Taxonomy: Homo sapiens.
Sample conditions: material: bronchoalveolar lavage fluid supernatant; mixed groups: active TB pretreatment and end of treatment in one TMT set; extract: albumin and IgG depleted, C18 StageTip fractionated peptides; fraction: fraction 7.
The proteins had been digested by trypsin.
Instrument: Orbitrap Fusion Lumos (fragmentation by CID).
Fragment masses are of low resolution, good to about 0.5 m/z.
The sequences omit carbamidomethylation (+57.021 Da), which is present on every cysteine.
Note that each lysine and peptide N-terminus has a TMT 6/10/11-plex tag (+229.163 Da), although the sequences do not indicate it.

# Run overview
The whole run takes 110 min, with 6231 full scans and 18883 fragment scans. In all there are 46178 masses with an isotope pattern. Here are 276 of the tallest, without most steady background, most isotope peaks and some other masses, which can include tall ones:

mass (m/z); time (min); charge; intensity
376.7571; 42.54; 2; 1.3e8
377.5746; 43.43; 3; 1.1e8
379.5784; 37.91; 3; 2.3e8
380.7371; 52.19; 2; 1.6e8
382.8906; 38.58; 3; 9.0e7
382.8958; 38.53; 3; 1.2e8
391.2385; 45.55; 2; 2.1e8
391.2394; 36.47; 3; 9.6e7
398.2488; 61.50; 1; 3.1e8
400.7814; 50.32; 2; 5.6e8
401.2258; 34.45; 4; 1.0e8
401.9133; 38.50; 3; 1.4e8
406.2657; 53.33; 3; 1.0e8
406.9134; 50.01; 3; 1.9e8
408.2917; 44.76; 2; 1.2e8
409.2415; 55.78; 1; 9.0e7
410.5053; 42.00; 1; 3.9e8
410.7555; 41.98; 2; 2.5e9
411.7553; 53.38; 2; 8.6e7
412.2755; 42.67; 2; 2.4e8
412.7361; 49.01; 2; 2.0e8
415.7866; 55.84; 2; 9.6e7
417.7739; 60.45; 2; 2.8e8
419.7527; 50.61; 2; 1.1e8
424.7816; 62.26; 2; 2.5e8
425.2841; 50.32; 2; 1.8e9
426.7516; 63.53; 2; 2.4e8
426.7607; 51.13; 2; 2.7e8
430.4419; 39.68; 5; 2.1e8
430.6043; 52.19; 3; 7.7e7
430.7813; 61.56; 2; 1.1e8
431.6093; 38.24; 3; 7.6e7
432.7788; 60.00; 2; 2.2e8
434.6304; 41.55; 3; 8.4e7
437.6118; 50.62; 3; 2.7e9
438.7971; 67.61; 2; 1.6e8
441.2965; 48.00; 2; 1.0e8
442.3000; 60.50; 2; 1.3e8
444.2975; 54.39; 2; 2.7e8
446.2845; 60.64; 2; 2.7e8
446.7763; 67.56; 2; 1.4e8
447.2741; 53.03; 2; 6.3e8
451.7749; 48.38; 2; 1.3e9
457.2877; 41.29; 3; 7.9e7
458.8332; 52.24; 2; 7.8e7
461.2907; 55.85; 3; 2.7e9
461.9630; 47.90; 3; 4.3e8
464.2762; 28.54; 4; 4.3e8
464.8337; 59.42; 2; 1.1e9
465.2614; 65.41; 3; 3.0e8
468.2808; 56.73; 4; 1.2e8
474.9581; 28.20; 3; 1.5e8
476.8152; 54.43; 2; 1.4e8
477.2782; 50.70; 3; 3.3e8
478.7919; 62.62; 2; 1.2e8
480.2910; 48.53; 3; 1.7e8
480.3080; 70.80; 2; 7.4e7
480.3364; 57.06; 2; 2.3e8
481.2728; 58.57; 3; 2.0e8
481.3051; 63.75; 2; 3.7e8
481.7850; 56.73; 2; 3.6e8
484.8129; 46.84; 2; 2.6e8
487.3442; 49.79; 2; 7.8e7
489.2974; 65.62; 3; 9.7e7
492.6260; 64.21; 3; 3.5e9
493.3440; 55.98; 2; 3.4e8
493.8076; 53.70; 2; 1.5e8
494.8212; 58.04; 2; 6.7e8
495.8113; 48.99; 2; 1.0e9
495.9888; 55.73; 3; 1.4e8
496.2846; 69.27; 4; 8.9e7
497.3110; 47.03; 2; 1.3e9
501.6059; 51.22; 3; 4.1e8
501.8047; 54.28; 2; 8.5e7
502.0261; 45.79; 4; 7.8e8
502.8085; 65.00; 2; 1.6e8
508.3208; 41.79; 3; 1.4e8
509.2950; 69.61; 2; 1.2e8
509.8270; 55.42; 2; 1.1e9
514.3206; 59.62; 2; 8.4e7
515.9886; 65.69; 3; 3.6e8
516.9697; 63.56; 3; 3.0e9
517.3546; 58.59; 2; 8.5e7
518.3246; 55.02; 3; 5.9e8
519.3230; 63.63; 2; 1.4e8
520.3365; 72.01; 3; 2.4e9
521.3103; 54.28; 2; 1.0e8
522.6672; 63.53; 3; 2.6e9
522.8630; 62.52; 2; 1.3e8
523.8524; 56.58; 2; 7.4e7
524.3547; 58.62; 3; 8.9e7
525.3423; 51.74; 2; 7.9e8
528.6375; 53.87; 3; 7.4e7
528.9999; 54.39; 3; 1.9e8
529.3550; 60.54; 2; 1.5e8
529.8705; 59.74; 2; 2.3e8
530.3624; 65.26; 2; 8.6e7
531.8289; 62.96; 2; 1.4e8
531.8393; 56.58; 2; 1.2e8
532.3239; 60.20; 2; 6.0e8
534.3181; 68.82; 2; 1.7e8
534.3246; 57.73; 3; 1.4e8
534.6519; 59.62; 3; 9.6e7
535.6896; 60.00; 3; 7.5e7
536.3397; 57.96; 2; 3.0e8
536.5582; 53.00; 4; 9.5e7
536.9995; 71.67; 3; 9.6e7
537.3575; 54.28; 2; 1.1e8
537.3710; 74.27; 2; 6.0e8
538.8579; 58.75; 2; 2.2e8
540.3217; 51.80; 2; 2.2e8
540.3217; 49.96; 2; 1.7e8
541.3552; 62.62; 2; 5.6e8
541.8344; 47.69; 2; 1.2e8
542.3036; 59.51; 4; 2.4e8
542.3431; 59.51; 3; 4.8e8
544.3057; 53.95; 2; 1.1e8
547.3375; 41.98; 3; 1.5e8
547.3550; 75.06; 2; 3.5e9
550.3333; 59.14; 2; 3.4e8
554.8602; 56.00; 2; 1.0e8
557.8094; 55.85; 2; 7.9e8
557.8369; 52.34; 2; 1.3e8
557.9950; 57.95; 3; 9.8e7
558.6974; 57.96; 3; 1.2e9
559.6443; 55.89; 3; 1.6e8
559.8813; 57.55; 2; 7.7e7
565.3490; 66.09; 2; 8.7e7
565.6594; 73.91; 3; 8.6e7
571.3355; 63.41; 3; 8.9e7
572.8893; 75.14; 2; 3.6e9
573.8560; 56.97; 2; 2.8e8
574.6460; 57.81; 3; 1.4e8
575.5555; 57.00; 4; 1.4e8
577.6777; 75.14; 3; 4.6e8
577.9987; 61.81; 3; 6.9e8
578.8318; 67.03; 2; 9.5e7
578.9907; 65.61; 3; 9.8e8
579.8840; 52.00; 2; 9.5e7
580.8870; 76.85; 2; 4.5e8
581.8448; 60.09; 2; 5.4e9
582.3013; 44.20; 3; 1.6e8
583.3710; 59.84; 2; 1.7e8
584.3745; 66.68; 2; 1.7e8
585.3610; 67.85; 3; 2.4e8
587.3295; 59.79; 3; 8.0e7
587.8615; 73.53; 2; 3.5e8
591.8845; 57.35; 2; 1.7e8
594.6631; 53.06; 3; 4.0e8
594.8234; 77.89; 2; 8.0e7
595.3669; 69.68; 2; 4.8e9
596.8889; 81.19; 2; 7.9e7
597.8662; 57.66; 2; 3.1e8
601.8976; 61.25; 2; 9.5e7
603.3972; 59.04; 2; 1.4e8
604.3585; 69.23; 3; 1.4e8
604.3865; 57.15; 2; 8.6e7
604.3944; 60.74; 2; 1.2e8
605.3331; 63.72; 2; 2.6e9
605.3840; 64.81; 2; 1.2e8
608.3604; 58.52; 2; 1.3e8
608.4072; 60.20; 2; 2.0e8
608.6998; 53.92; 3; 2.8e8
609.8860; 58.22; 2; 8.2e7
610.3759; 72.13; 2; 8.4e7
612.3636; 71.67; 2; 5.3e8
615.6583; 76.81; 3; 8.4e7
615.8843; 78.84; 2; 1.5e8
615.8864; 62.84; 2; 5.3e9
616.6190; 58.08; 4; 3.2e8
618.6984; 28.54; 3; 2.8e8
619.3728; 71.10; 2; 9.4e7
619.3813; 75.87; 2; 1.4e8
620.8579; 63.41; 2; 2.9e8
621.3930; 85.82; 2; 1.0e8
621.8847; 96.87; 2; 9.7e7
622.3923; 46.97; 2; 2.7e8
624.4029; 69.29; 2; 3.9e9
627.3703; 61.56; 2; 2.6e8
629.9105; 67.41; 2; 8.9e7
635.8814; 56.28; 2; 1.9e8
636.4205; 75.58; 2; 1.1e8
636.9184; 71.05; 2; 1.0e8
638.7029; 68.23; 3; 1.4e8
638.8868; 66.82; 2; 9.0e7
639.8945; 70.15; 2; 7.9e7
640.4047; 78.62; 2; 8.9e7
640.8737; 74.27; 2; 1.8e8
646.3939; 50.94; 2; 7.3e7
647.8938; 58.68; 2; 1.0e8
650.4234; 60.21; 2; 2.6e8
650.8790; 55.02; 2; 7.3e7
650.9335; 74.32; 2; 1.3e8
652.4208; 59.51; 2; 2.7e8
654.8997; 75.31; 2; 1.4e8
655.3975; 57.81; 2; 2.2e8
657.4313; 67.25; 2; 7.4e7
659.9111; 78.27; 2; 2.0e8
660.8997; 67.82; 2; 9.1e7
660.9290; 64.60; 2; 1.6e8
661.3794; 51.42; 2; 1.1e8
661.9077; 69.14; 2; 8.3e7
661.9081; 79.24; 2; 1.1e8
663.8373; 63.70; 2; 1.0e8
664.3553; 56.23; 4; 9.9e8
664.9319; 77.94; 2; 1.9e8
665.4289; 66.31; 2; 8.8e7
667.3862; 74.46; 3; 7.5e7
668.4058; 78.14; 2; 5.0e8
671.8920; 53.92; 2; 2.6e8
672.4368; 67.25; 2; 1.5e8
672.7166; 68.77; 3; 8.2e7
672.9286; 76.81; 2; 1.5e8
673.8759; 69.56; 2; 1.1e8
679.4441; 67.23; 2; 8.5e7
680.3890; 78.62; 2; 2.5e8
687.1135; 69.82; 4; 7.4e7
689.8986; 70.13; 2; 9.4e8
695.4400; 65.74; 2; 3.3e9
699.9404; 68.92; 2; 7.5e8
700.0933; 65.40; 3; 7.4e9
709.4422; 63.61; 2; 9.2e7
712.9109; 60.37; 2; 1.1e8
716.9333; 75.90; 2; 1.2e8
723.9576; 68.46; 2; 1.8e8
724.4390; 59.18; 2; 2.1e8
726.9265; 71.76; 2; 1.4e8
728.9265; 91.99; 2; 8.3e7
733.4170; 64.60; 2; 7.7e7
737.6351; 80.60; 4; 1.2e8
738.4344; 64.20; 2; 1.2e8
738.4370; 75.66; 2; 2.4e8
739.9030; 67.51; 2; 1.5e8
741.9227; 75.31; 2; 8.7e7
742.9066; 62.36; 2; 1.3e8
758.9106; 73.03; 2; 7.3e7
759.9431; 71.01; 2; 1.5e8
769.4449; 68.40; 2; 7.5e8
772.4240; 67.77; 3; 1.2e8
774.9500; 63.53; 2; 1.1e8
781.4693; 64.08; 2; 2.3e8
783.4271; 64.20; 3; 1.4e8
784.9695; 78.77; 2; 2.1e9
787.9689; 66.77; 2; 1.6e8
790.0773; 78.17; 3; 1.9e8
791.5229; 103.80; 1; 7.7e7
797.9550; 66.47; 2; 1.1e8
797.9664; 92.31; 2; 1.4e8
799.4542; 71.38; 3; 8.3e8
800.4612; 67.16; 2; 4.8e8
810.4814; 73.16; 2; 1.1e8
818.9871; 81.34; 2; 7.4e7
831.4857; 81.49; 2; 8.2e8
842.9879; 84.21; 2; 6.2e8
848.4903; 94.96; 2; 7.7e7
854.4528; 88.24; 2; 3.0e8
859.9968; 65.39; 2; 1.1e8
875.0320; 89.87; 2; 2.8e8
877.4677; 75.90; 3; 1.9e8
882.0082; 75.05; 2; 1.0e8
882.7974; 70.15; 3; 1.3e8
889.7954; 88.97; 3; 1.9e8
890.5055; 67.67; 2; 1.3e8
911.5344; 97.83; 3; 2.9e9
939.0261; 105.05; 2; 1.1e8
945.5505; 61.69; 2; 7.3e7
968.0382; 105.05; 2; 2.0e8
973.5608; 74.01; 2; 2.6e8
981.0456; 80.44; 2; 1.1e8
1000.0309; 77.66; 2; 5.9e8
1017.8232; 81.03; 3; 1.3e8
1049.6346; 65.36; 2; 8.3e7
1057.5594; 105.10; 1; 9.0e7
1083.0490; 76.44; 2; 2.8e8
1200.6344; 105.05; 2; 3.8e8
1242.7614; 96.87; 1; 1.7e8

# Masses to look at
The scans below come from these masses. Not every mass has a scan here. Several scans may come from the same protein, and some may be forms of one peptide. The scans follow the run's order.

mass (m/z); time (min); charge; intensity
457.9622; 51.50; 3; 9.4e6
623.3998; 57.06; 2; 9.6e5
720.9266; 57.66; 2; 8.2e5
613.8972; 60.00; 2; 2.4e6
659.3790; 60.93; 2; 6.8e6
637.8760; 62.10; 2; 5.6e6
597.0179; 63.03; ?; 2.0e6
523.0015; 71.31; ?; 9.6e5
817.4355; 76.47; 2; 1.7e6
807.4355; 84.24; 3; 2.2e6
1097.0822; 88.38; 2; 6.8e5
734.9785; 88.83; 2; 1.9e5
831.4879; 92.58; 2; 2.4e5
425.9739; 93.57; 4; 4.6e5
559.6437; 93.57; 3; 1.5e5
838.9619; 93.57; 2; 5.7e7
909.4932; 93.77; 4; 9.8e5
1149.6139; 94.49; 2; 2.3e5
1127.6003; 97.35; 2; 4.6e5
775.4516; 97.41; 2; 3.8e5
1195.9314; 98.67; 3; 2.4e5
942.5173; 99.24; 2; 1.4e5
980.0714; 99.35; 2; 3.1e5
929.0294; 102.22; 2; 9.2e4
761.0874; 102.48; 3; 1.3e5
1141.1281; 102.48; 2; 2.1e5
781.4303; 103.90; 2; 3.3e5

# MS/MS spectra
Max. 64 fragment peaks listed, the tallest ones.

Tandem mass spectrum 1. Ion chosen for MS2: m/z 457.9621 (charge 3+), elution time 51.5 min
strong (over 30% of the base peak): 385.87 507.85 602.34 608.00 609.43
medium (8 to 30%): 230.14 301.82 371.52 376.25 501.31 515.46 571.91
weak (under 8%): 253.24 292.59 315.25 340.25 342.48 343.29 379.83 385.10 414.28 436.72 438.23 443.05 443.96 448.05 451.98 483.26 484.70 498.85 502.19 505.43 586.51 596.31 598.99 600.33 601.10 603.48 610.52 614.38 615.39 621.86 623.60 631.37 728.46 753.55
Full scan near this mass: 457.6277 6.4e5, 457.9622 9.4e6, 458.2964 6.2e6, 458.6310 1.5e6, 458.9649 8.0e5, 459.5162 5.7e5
Ranked matches:
  LASLRPEK (prob. 99%)
From: Mucin-16 (MUC16, Q8WXI7)
Peak annotations:
- b5++, 385.87
- y3, 602.34
- y3++, 301.82
- y1, 376.25
- b3, 501.31
- y7++, 515.46
- b7++, 498.85
- b4, 614.38
- y3 iso1, 603.48
- b2, 414.28
- parent-H2O+++, 451.98
- b1, 343.29
- b5-NH3, 753.55
- y2, 505.43
- a1, 315.25
- b4 iso1, 615.39
- b3 iso1, 502.19

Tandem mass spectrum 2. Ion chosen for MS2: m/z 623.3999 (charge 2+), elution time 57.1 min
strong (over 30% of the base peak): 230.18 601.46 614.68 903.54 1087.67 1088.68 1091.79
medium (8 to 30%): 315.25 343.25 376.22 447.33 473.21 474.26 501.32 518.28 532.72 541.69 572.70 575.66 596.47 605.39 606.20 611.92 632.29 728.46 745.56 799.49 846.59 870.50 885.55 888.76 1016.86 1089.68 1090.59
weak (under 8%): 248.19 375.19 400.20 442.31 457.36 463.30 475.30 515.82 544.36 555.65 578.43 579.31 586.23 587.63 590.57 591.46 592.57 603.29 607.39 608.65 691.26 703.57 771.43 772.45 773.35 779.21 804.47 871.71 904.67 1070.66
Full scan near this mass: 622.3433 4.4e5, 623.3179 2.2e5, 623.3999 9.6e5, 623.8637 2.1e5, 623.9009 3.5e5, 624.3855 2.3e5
Ranked matches:
  IGTLNAAK (prob. 99%)
From: Triosephosphate isomerase (TPI1, P60174)
Peak annotations:
- parent-H2O++, 614.68
- y7, 903.54
- y1, 376.22
- b1, 343.25
- y5, 745.56
- b3, 501.32
- y4, 632.29
- b5, 728.46
- y2, 447.33
- b7, 870.50
- y3, 518.28
- a1, 315.25
- b6, 799.49
- a3, 473.21
- b4-H2O, 596.47
- y7-H2O, 885.55
- y6, 846.59
- b2, 400.20
- y7 iso1, 904.67

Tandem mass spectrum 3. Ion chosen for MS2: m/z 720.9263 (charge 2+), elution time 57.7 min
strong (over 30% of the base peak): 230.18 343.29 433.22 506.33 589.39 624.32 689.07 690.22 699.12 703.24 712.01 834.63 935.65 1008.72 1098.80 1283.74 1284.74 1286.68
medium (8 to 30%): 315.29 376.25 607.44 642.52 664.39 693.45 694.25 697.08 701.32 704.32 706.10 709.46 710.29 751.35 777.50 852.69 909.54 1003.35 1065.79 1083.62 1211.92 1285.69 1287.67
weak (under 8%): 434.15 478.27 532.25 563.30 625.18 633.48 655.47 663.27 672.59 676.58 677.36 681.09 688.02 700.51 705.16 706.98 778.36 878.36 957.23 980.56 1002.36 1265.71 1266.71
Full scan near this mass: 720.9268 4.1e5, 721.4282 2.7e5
Ranked matches:
  LYTGSTGVGK (prob. 99%)
From: Aldehyde dehydrogenase, dimeric NADP-preferring (ALDH3A1, P30838)
Peak annotations:
- parent-H2O++, 712.01
- y9, 1098.80
- y8, 935.65
- y7, 834.63
- b1, 343.29
- y5, 690.22
- b2, 506.33
- b8, 1008.72
- y2, 433.22
- y4, 589.39
- b3, 607.44
- a1, 315.29
- b6, 852.69
- b4, 664.39
- y6, 777.50
- b7, 909.54
- b5, 751.35
- b9, 1065.79
- y1, 376.25
- a2, 478.27
- y3, 532.25
- y5-H2O, 672.59
- y2 iso1, 434.15
- y6 iso1, 778.36
- a8, 980.56

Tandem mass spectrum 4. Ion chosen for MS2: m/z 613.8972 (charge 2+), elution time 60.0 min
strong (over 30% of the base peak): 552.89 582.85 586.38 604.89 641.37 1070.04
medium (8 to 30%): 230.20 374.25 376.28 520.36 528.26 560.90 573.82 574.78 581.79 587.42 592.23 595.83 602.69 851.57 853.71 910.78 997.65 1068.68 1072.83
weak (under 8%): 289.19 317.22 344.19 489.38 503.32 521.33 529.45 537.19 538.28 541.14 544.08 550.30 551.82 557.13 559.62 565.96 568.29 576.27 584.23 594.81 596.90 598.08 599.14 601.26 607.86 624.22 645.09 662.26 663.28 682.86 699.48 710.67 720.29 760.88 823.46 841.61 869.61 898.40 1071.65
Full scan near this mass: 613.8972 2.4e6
Ranked matches:
  SGPGLPIK (prob. 99%)
From: Mucin-16 (MUC16, Q8WXI7)
Peak annotations:
- parent-H2O++, 604.89
- y3, 586.38
- b5, 641.37
- b4, 528.26
- y1, 376.28
- y6, 853.71
- b7, 851.57
- y7, 910.78
- b2, 374.25
- y3 iso1, 587.42
- b1, 317.22
- b4 iso1, 529.45
- y4, 699.48
- y2, 489.38
- a1, 289.19

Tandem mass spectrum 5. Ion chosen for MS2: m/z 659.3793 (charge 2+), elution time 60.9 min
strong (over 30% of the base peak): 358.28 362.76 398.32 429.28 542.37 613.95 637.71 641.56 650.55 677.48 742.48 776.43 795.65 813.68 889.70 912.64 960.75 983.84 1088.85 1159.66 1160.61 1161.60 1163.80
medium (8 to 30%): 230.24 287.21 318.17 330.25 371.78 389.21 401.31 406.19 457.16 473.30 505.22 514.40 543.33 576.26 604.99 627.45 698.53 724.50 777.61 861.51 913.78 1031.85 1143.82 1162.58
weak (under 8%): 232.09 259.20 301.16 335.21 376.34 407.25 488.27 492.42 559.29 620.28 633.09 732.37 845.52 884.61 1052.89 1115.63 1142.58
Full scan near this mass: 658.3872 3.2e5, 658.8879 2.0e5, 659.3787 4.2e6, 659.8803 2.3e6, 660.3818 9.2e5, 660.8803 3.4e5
Ranked matches:
  GAALVTAVACR (prob. 99%)
From: Hexokinase-3 (HK3, P52790)
Peak annotations:
- b4, 542.37
- b5, 641.56
- b7, 813.68
- b8, 912.64
- b3, 429.28
- y9, 960.75
- y7, 776.43
- y6, 677.48
- y8, 889.70
- b2, 358.28
- b9, 983.84
- parent-H2O++, 650.55
- b6, 742.48
- b7-H2O, 795.65
- y10, 1031.85
- a2 or y6-H2O++, 330.25
- b1, 287.21
- y2-NH3, 318.17
- y5, 576.26
- b10, 1143.82
- b6-H2O, 724.50
- a4, 514.40
- a3, 401.31
- y3, 406.19
- y4, 505.22
- b4 iso1, 543.33
- b8 iso1, 913.78
- y7 iso1, 777.61
- a1, 259.20
- y4-NH3, 488.27
- a10, 1115.63
- a8, 884.61
- y5-NH3, 559.29
- y2, 335.21

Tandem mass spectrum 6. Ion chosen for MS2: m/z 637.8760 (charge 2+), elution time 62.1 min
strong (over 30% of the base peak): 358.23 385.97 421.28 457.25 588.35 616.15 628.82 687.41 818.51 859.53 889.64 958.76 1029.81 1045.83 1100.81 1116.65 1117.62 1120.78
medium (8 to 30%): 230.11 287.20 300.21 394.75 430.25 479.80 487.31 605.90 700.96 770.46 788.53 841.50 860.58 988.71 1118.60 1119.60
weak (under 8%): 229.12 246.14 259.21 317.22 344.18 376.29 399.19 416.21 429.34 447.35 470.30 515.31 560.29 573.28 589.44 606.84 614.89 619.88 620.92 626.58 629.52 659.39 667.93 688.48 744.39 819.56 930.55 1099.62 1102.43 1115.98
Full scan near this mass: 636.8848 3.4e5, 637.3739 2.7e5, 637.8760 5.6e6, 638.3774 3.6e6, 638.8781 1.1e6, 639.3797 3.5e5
Ranked matches:
  GVAMVTAVAAR (prob. 99%)
From: Hexokinase-3 (HK3, P52790)
Peak annotations:
- y9, 889.64
- y6 or b4, 588.35
- y7, 687.41
- b7, 859.53
- parent-H2O++, 628.82
- b3, 457.25
- y8, 818.51
- a2, 358.23
- b10, 1100.81
- b1, 287.20
- b6, 788.53
- y10, 988.71
- b6-H2O, 770.46
- b7-H2O, 841.50
- y3-NH3, 300.21
- y5, 487.31
- b7 iso1, 860.58
- a1, 259.21
- y7 iso1, 688.48
- y2-NH3, 229.12
- a3, 429.34
- a4, 560.29
- y4, 416.21
- y3, 317.22
- y4-NH3, 399.19
- y8 iso1, 819.56
- y5-NH3, 470.30
- y2, 246.14

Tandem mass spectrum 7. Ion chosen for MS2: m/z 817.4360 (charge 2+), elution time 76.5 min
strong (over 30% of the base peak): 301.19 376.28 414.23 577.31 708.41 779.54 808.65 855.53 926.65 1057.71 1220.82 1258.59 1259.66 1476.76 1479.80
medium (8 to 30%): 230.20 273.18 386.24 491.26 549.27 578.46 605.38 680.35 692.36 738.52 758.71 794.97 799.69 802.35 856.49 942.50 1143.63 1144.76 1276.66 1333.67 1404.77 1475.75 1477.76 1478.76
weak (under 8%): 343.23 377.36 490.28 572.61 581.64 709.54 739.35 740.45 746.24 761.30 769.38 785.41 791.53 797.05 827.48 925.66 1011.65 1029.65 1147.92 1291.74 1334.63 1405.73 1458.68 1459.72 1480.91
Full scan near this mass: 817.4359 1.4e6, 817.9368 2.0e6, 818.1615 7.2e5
Ranked matches:
  ALYMFSSNDK (prob. 99%)
From: Aldehyde dehydrogenase, dimeric NADP-preferring (ALDH3A1, P30838)
Peak annotations:
- y1, 376.28
- b9, 1258.59
- y7, 1057.71
- y6, 926.65
- b3, 577.31
- y8, 1220.82
- b4, 708.41
- y5, 779.54
- parent-H2O++, 808.65
- b2, 414.23
- b9 iso1, 1259.66
- b5, 855.53
- b1, 301.19
- y9, 1333.67
- y4, 692.36
- b6, 942.50
- a3, 549.27
- b8, 1143.63
- b8 iso1, 1144.76
- y2, 491.26
- y3, 605.38
- a1, 273.18
- a2, 386.24
- b5 iso1, 856.49
- a4, 680.35
- b3 iso1, 578.46
- y9 iso1, 1334.63
- y1 iso1, 377.36
- b7, 1029.65
- a5, 827.48
- y5-H2O, 761.30
- b7-H2O, 1011.65
- b4 iso1, 709.54

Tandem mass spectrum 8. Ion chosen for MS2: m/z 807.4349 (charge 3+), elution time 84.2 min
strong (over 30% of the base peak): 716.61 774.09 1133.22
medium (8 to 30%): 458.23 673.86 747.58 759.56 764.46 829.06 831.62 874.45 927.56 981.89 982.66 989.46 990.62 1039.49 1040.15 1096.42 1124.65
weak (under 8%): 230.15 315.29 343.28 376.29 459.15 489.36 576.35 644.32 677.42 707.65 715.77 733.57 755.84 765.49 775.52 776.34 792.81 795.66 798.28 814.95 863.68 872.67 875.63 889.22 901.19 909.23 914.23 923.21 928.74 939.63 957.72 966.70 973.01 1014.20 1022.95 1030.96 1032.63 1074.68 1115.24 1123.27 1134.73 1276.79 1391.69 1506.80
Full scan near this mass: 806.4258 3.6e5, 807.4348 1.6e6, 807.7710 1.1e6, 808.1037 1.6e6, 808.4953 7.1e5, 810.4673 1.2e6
Ranked matches:
  IDWDDDKFYSTSLK (prob. 99%)
From: Immunoglobulin heavy variable 2-70D (IGHV2-70D, A0A0C4DH43)
Peak annotations:
- y8++, 716.61
- y9++, 774.09
- b6, 989.46
- y10++, 831.62
- b5, 874.45
- b4, 759.56
- b2, 458.23
- y12++, 981.89
- b8++, 747.58
- y13++, 1039.49
- b7++, 673.86
- y5, 764.46
- y6, 927.56
- b9++, 829.06
- b6 iso1, 990.62
- b10++, 872.67
- y1, 376.29
- y4, 677.42
- y7, 1074.68
- y3, 576.35
- b5 iso1, 875.63
- y5 iso1, 765.49
- b12++, 966.70
- y11++, 889.22
- b13++, 1022.95
- b1, 343.28
- b2 iso1, 459.15
- y2, 489.36
- b13-H2O++, 1014.20
- b11++, 923.21
- a1, 315.29
- y6 iso1, 928.74
- b3, 644.32

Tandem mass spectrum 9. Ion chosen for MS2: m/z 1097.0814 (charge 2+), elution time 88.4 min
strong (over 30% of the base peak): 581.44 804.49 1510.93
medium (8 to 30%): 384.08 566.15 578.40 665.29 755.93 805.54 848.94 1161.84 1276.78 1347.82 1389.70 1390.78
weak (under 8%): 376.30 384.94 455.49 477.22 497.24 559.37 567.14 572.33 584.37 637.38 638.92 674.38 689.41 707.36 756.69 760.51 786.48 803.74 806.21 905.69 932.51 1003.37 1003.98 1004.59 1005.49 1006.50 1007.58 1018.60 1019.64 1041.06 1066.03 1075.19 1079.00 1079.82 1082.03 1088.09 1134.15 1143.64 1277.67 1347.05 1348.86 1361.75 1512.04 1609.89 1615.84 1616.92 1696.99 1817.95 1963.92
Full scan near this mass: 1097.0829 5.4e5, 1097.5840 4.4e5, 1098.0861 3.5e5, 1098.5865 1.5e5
Ranked matches:
  TYSTSFTPMYHAVTK via the M+1 peak (prob. 80%)
From: Glutathione reductase, mitochondrial (GSR, P00390), if the peptide is right
Peak annotations:
- b3, 581.44
- y11, 1510.93
- y11++, 755.93
- y9, 1276.78
- y11 iso1, 1512.04
- y1, 376.30
- y9++, 638.92
- y9 iso1, 1277.67

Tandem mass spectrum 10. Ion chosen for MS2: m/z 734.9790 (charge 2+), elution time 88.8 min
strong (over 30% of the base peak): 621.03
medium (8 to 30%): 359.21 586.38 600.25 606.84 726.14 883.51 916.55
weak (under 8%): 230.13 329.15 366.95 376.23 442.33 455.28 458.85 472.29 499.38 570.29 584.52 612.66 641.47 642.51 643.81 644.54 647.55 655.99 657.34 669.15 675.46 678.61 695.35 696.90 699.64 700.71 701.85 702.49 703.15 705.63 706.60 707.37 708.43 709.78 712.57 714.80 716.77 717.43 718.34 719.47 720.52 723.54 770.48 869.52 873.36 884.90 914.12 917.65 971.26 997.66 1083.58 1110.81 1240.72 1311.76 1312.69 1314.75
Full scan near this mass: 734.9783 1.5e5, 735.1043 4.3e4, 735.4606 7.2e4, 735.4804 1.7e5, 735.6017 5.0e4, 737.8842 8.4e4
Ranked matches:
  ELQGLLKPL (prob. 99%)
From: Mucin-16 (MUC16, Q8WXI7)
Peak annotations:
- b7++, 621.03
- parent-H2O++, 726.14
- b3, 600.25
- b1, 359.21
- y3, 586.38
- b6, 883.51
- b5, 770.48
- y6, 869.52
- b4, 657.34
- b2, 472.29
- y7, 997.66
- y8, 1110.81
- b7, 1240.72
- y7++, 499.38

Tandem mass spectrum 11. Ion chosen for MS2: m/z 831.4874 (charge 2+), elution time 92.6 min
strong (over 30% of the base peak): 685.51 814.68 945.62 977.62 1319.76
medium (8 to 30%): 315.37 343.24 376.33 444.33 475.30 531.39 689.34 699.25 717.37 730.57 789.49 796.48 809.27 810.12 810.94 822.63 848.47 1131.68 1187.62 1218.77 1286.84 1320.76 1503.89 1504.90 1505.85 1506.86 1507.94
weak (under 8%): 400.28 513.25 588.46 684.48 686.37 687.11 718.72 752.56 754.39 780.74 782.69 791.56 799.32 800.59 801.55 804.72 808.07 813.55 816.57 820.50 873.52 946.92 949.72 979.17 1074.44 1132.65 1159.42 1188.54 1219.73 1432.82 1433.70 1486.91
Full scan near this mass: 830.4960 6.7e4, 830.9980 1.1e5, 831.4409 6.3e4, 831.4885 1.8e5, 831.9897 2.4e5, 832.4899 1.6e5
Ranked matches:
  ITSWMEPIVK (prob. 99%)
From: Phosphatidylethanolamine-binding protein 4 (PEBP4, Q96S96)
Peak annotations:
- y4, 685.51
- b6, 977.62
- y9, 1319.76
- y5, 814.68
- y6, 945.62
- parent-H2O++, 822.63
- y1, 376.33
- b4, 717.37
- b9, 1286.84
- y2, 475.30
- b5, 848.47
- y7, 1131.68
- y8, 1218.77
- b8, 1187.62
- b1, 343.24
- b3, 531.39
- y9 iso1, 1320.76
- b2, 444.33
- y5-H2O, 796.48
- a1, 315.37
- y4 iso1, 686.37
- b3-H2O, 513.25
- y8 iso1, 1219.73
- b8 iso1, 1188.54
- y7 iso1, 1132.65
- y3, 588.46
- b7, 1074.44
- a5, 820.50

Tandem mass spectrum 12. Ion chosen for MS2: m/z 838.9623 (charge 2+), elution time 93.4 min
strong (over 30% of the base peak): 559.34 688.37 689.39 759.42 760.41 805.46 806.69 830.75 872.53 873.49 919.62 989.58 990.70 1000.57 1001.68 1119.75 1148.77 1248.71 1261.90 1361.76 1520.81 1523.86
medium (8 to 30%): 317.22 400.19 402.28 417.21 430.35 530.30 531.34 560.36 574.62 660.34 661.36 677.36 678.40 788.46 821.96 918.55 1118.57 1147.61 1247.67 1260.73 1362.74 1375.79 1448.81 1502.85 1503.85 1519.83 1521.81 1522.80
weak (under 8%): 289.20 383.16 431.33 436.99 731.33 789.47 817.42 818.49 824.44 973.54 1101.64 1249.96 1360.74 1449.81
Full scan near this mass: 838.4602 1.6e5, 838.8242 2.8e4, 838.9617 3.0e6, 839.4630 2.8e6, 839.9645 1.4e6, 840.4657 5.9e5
Ranked matches:
  SLEEAIQFINQR (prob. 99%)
From: Aldehyde dehydrogenase, dimeric NADP-preferring (ALDH3A1, P30838)
Peak annotations:
- b5, 759.42
- b4, 688.37
- b3, 559.34
- b6, 872.53
- b7, 1000.57
- y6, 805.46
- y8, 989.58
- y5, 677.36
- b3 iso1, 560.36
- b1, 317.22
- b2, 430.35
- y9, 1118.57
- y7, 918.55
- b8, 1147.61
- a3, 531.34
- y5-NH3 or a4, 660.34
- y3-NH3, 400.19
- y10, 1247.67
- y4, 530.30
- y3, 417.21
- b9, 1260.73
- a2, 402.28
- y6-NH3, 788.46
- b11, 1502.85
- b2 iso1, 431.33
- y6-NH3 iso1, 789.47
- a1, 289.20
- a5, 731.33
- y11, 1360.74
- y9-NH3, 1101.64

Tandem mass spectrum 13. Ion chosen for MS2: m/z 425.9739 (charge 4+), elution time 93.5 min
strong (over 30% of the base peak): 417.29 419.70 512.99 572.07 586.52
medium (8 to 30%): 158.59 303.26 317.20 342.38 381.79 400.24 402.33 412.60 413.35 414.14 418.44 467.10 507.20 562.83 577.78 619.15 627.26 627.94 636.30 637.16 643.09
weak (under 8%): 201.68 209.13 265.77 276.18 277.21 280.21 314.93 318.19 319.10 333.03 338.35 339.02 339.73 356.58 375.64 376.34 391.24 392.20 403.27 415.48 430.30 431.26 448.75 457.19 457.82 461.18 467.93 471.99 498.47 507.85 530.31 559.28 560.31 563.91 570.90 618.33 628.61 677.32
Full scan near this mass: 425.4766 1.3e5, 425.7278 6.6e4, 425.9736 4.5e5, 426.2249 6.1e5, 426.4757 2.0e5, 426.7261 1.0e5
Ranked matches: none found

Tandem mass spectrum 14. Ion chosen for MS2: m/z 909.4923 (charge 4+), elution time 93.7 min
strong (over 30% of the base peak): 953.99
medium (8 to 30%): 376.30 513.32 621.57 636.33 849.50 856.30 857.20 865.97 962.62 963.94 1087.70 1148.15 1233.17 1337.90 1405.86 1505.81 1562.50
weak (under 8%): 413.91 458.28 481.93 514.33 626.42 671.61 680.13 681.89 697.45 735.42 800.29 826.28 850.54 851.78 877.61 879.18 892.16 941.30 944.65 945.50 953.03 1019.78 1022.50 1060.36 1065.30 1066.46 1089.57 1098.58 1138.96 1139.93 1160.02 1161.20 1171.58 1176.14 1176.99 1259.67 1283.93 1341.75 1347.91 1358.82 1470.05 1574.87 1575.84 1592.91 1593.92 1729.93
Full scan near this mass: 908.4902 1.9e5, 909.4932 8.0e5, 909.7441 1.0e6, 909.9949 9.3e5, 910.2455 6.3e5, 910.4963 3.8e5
Ranked matches:
  LDYNNIPTVVFSHPPIGTVGLTEDEAIHK (prob. 99%)
From: Glutathione reductase, mitochondrial (GSR, P00390)
Peak annotations:
- y16++ or b15-H2O++, 953.99
- b6 or b15++, 962.62
- y2, 513.32
- b21++, 1233.17
- b11, 1505.81
- y16+++, 636.33
- b5, 849.50
- y1, 376.30
- y14++, 856.30
- b28+++, 1087.70
- y3, 626.42
- b20++, 1176.14
- y4, 697.45
- b2, 458.28
- b12, 1592.91
- b5 iso1, 850.54
- y2 iso1, 514.33
- b12 iso1, 1593.92
- y8, 1171.58
- b12-H2O, 1574.87
- b23++, 1347.91
- b10, 1358.82
- b13, 1729.93
- b4, 735.42
- b9, 1259.67
- y5++, 413.91

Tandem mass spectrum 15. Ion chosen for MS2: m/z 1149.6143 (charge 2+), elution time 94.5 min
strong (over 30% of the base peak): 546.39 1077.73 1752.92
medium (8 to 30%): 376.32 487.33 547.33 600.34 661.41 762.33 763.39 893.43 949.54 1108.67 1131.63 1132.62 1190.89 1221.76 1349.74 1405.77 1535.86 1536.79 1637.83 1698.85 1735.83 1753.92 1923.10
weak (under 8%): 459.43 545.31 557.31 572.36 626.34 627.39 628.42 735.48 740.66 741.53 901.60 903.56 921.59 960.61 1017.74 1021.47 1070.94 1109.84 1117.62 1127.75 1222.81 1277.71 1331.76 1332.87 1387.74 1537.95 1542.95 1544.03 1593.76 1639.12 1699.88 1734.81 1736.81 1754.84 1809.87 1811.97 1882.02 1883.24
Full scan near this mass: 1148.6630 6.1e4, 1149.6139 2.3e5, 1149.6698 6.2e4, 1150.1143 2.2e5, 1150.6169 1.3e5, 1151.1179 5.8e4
Ranked matches:
  EQLYWQLSQMTN[Deamidated]GIK (prob. 99%)
From: Mucin-16 (MUC16, Q8WXI7)
Peak annotations:
- b12, 1752.92
- y3, 546.39
- b6, 1077.73
- b4, 763.39
- y8, 1108.67
- y4, 661.41
- b5, 949.54
- y11, 1535.86
- b11, 1637.83
- y9, 1221.76
- b12 iso1, 1753.92
- b2, 487.33
- y10, 1349.74
- y6, 893.43
- b14 or y14-NH3, 1923.10
- b3, 600.34
- y5, 762.33
- y1, 376.32
- y3 iso1, 547.33
- b12-NH3, 1735.83
- y12, 1698.85
- b9, 1405.77
- b8, 1277.71
- b9-H2O, 1387.74
- y10-NH3, 1332.87
- a3, 572.36
- y7, 1021.47
- y13, 1811.97
- b12-H2O, 1734.81
- a4, 735.48
- a5, 921.59
- y9 iso1, 1222.81
- y8 iso1, 1109.84
- a2, 459.43
- b13, 1809.87
- y10-H2O, 1331.76
- y12 iso1, 1699.88
- b12-NH3 iso1, 1736.81

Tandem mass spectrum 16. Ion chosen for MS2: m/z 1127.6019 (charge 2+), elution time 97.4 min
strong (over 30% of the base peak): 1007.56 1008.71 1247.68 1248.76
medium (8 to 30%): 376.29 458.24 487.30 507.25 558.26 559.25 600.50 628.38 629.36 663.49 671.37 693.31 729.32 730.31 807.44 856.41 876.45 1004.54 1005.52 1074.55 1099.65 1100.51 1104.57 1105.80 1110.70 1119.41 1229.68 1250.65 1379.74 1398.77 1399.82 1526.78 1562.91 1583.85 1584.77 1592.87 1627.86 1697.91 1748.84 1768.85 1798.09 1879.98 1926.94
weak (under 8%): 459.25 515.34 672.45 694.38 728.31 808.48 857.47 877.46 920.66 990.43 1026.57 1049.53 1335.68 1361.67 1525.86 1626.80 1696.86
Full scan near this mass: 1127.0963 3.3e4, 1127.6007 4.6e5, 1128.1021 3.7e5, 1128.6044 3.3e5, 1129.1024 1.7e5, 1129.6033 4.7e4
Ranked matches:
  AWALGQGLECFETSVK (prob. 99%)
From: Intraflagellar transport protein 27 homolog (IFT27, Q9BW83)
Peak annotations:
- b8-H2O, 1008.71
- y12, 1583.85
- y11, 1526.78
- b3, 558.26
- y1, 376.29
- b4, 671.37
- b2, 487.30
- y2-NH3, 458.24
- y10, 1398.77
- b6, 856.41
- y4, 663.49
- y7, 1099.65
- b4 iso1, 672.45
- b8, 1026.57
- b5, 728.31
- y13, 1696.86
- b6 iso1, 857.47

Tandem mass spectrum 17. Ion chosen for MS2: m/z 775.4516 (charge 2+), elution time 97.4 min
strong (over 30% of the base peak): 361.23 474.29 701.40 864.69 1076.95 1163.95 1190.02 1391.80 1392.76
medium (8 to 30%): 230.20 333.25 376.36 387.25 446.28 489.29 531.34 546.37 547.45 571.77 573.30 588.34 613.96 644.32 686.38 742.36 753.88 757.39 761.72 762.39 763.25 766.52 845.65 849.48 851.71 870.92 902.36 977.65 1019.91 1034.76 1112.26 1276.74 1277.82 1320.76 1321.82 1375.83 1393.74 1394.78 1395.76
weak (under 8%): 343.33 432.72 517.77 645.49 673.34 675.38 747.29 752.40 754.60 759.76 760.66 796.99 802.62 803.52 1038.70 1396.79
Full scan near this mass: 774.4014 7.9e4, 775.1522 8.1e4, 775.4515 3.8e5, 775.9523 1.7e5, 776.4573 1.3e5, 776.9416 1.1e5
Ranked matches:
  MIGGLYLGELVR (prob. 99%)
From: Hexokinase-3 (HK3, P52790)
Peak annotations:
- y10, 1076.95
- y11, 1190.02
- b6, 864.69
- b9, 1163.95
- b1, 361.23
- b2, 474.29
- b5, 701.40
- y5, 573.30
- b7, 977.65
- parent-H2O++, 766.52
- b11, 1375.83
- y7, 849.48
- y6, 686.38
- a1, 333.25
- y3, 387.25
- b10, 1276.74
- b3, 531.34
- a2, 446.28
- b8, 1034.76
- b4, 588.34
- b10 iso1, 1277.82
- a5, 673.34

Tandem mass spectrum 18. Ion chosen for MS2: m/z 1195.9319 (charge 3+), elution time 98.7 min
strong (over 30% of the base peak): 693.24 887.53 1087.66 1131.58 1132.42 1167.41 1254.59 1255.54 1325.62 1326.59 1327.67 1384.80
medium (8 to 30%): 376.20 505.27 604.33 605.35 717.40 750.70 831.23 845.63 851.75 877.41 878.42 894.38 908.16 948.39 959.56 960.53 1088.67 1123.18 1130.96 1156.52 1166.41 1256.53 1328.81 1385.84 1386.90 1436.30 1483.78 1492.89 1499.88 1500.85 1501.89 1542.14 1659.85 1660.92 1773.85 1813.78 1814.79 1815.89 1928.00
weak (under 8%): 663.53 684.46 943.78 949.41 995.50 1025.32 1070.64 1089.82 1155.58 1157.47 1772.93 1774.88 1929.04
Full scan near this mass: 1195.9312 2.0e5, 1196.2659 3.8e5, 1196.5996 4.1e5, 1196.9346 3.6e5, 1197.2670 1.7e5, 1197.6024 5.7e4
Ranked matches:
  FMNSGQTCVAPDYILCDPSIQNQIVEK (prob. 99%)
From: Aldehyde dehydrogenase, dimeric NADP-preferring (ALDH3A1, P30838)
Peak annotations:
- y17++, 1131.58
- b10, 1325.62
- y10++, 693.24
- b9, 1254.59
- y7, 1087.66
- y10, 1384.80
- y10 iso1, 1385.84
- y3 or b3-H2O, 604.33
- y11 iso1, 1500.85
- y6, 959.56
- y11, 1499.88
- y2, 505.27
- b6-NH3, 877.41
- y12 iso1, 1660.92
- y11++, 750.70
- y12, 1659.85
- y4, 717.40
- y18++, 1166.41
- y1, 376.20
- b6, 894.38
- b14, 1813.78
- y5, 845.63
- y13, 1772.93
- b7, 995.50
- y15++, 1025.32
- b8, 1155.58
- y14++, 943.78
- b10++, 663.53
- y7-NH3, 1070.64

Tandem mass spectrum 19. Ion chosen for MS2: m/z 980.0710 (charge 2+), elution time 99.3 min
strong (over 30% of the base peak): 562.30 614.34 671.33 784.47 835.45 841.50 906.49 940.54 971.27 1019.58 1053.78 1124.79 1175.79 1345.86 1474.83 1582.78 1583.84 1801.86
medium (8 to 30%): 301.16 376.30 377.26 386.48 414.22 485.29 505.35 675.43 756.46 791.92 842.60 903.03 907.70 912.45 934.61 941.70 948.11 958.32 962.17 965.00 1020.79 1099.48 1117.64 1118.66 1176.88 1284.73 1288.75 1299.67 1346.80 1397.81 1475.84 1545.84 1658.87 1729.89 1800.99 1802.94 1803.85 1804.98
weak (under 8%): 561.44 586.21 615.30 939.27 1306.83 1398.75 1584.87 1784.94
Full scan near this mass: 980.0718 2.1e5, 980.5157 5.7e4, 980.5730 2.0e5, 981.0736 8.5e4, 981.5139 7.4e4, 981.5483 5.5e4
Ranked matches:
  ALAEGLGVIACIGEK (prob. 99%)
From: Triosephosphate isomerase (TPI1, P60174)
Peak annotations:
- y6, 906.49
- y9, 1175.79
- b8, 940.54
- y7, 1019.58
- b9, 1053.78
- y11, 1345.86
- b6, 784.47
- y3, 562.30
- b7, 841.50
- b4, 614.34
- y5, 835.45
- b10, 1124.79
- b5, 671.33
- parent-H2O++, 971.27
- y12, 1474.83
- y13, 1545.84
- y1, 376.30
- y4, 675.43
- b3, 485.29
- b2, 414.22
- b11, 1284.73
- y8, 1118.66
- a6, 756.46
- y14, 1658.87
- b12, 1397.81
- y10, 1288.75
- b7 iso1, 842.60
- b8 iso1, 941.70
- y9 iso1, 1176.88
- y11 iso1, 1346.80
- b1, 301.16
- y2, 505.35
- y12 iso1, 1475.84
- b12 iso1, 1398.75
- b4 iso1, 615.30
- a4, 586.21

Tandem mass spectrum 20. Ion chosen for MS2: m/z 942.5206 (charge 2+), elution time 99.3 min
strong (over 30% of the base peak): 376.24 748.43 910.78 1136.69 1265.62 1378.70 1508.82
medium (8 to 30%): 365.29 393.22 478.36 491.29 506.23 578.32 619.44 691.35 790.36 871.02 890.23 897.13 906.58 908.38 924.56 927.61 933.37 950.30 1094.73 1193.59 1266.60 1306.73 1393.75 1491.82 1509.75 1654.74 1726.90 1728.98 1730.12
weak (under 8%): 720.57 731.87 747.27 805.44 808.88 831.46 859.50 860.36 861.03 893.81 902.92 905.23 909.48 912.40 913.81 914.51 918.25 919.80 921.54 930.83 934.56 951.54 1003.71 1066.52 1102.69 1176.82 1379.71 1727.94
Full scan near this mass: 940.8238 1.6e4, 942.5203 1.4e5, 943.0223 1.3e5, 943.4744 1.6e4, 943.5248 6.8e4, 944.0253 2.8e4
Ranked matches:
  YILEWCVLSDK (prob. 99%)
From: Interleukin-6 receptor subunit beta (IL6ST, P40189)
Peak annotations:
- b4, 748.43
- y7, 1136.69
- y1, 376.24
- b10, 1508.82
- y9, 1378.70
- y8, 1265.62
- b2, 506.23
- y3, 578.32
- b8, 1306.73
- b1, 393.22
- b3, 619.44
- y4, 691.35
- y10, 1491.82
- b7, 1193.59
- y5, 790.36
- parent-H2O++, 933.37
- b9, 1393.75
- b10 iso1, 1509.75
- y2, 491.29
- y8 iso1, 1266.60
- a1, 365.29
- a2, 478.36
- y9 iso1, 1379.71
- a4, 720.57
- a6, 1066.52

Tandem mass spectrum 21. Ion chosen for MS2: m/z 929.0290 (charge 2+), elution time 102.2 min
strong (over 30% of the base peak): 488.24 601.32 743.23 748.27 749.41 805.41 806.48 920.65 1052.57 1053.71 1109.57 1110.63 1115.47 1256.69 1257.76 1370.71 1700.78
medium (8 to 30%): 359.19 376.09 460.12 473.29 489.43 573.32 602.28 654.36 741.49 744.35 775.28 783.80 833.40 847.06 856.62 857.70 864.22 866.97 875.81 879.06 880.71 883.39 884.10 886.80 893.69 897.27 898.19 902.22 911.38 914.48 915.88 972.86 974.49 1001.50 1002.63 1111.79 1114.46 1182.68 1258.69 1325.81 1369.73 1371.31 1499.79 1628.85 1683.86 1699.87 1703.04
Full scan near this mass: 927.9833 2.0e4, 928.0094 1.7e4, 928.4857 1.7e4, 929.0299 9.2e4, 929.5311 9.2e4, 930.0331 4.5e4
Ranked matches:
  EEIFGPVLPIVCVR (prob. 99%)
From: Aldehyde dehydrogenase, dimeric NADP-preferring (ALDH3A1, P30838)
Peak annotations:
- b2, 488.24
- b3, 601.32
- y10, 1109.57
- b5, 805.41
- y6, 743.23
- y11, 1256.69
- b4, 748.27
- y9, 1052.57
- b5 iso1, 806.48
- b2 iso1, 489.43
- y6 iso1, 744.35
- y7, 856.62
- b1, 359.19
- b7, 1001.50
- b3 iso1, 602.28
- b8, 1114.46
- a3, 573.32
- a2, 460.12
- y12, 1369.73
- y7 iso1, 857.70

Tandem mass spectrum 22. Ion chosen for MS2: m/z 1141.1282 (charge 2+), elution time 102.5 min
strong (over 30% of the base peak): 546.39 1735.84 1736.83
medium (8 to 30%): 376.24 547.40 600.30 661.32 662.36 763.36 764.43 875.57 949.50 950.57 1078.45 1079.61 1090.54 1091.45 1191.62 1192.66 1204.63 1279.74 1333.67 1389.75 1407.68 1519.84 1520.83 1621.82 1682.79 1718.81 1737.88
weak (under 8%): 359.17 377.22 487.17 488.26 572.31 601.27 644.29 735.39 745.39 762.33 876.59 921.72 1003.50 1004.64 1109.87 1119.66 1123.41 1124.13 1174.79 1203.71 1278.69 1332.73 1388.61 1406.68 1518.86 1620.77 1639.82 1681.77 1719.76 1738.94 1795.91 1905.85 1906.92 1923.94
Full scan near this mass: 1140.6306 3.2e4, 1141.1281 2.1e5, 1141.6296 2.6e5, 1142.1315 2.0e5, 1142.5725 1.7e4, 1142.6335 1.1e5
Ranked matches:
  EQLYWELSQLTN[Deamidated]GIK (prob. 99%)
From: Mucin-16 (MUC16, Q8WXI7)
Peak annotations:
- y3, 546.39
- b12, 1735.84
- b4, 763.36
- y3 iso1, 547.40
- b10 iso1, 1520.83
- b6, 1078.45
- b10, 1519.84
- b6 iso1, 1079.61
- y4, 661.32
- b7, 1191.62
- y1, 376.24
- b5, 949.50
- b3, 600.30
- b4 iso1, 764.43
- b12-NH3, 1718.81
- y6, 875.57
- y8, 1090.54
- b9-NH3, 1389.75
- y4 iso1, 662.36
- b2, 487.17
- y9, 1203.71
- y5, 762.33
- b11, 1620.77
- y11, 1518.86
- b8, 1278.69
- b9, 1406.68
- y10, 1332.73
- b12-NH3 iso1, 1719.76
- b3 iso1, 601.27
- a3, 572.31
- b9-H2O, 1388.61
- y6 iso1, 876.59
- b14, 1905.85
- y12, 1681.77
- y1 iso1, 377.22
- y7, 1003.50
- y4-NH3, 644.29
- a4, 735.39

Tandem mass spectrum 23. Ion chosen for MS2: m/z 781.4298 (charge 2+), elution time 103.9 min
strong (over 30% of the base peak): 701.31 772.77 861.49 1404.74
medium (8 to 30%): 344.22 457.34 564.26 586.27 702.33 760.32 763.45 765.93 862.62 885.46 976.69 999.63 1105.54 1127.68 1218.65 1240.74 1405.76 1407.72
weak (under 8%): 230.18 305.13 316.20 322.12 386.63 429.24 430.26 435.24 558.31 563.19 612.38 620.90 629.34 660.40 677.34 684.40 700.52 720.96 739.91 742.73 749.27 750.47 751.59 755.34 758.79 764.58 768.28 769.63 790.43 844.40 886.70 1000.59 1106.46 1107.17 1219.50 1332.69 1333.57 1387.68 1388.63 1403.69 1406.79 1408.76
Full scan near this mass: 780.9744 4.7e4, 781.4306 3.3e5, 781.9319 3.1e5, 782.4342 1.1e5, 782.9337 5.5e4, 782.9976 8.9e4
Ranked matches:
  NIEDALNQLFR (prob. 99%)
From: Mucin-16 (MUC16, Q8WXI7)
Peak annotations:
- b4, 701.31
- y7, 861.49
- parent-H2O++, 772.77
- y8, 976.69
- y9, 1105.54
- b6, 885.46
- b3, 586.27
- y7 iso1, 862.62
- b8, 1127.68
- b1, 344.22
- b2, 457.34
- b4 iso1, 702.33
- y10, 1218.65
- b9, 1240.74
- b7, 999.63
- a2, 429.24
- b10, 1387.68
- y9 iso1, 1106.46
- y10 iso1, 1219.50
- y5, 677.34
- y6, 790.43
- y4, 563.19
- y5-NH3, 660.40
- a1, 316.20
- y7-NH3, 844.40
- b7 iso1, 1000.59
- b4-NH3, 684.40
- y2, 322.12
- a3, 558.31
- b10 iso1, 1388.63
- y2-NH3, 305.13
- y3, 435.24
- b5-NH3, 755.34

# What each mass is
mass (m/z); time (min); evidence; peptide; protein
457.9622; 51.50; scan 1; LASLRPEK; MUC16
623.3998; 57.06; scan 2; IGTLNAAK; TPI1
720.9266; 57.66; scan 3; LYTGSTGVGK; ALDH3A1
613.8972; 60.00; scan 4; SGPGLPIK; MUC16
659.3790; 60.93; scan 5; GAALVTAVACR; HK3
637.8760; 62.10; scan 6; GVAMVTAVAAR; HK3
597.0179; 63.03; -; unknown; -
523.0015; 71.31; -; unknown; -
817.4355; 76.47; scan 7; ALYMFSSNDK; ALDH3A1
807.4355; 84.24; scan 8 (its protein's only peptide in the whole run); IDWDDDKFYSTSLK; IGHV2-70D (rests on one peptide)
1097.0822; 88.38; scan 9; TYSTSFTPMYHAVTK via the M+1 peak (uncertain); GSR, if the peptide is right
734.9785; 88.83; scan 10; ELQGLLKPL; MUC16
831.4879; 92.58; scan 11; ITSWMEPIVK; PEBP4
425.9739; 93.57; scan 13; unknown; -
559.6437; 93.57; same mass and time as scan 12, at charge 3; SLEEAIQFINQR; ALDH3A1
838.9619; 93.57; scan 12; SLEEAIQFINQR; ALDH3A1
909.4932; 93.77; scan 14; LDYNNIPTVVFSHPPIGTVGLTEDEAIHK; GSR
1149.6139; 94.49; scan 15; EQLYWQLSQMTN[Deamidated]GIK; MUC16
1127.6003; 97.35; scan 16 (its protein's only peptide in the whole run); AWALGQGLECFETSVK; IFT27 (rests on one peptide)
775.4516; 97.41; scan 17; MIGGLYLGELVR; HK3
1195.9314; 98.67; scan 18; FMNSGQTCVAPDYILCDPSIQNQIVEK; ALDH3A1
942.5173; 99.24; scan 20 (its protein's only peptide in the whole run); YILEWCVLSDK; IL6ST (rests on one peptide)
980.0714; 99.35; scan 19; ALAEGLGVIACIGEK; TPI1
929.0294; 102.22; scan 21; EEIFGPVLPIVCVR; ALDH3A1
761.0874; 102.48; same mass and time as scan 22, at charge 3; EQLYWELSQLTN[Deamidated]GIK; MUC16
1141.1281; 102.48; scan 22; EQLYWELSQLTN[Deamidated]GIK; MUC16
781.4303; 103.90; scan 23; NIEDALNQLFR; MUC16

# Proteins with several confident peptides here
- Scans 1, 4, 10, 15, 22 and 23: 6 peptides of Mucin-16 (MUC16, Q8WXI7). These scans cover residues 12105-12113, 12128-12135, 12630-12644, 13097-13111, 14003-14010 and 14352-14362 of its 14507 residues.
- Scans 2 and 19: 2 peptides of Triosephosphate isomerase (TPI1, P60174). These scans cover residues 26-33 and 117-131 of its 249 residues.
- Scans 3, 7, 12, 18 and 21: 5 peptides of Aldehyde dehydrogenase, dimeric NADP-preferring (ALDH3A1, P30838). These scans cover residues 185-194, 237-263, 333-358 and 363-372 of its 453 residues.
- Scans 5, 6 and 17: 3 peptides of Hexokinase-3 (HK3, P52790). These scans cover residues 309-320, 465-475 and 906-916 of its 923 residues.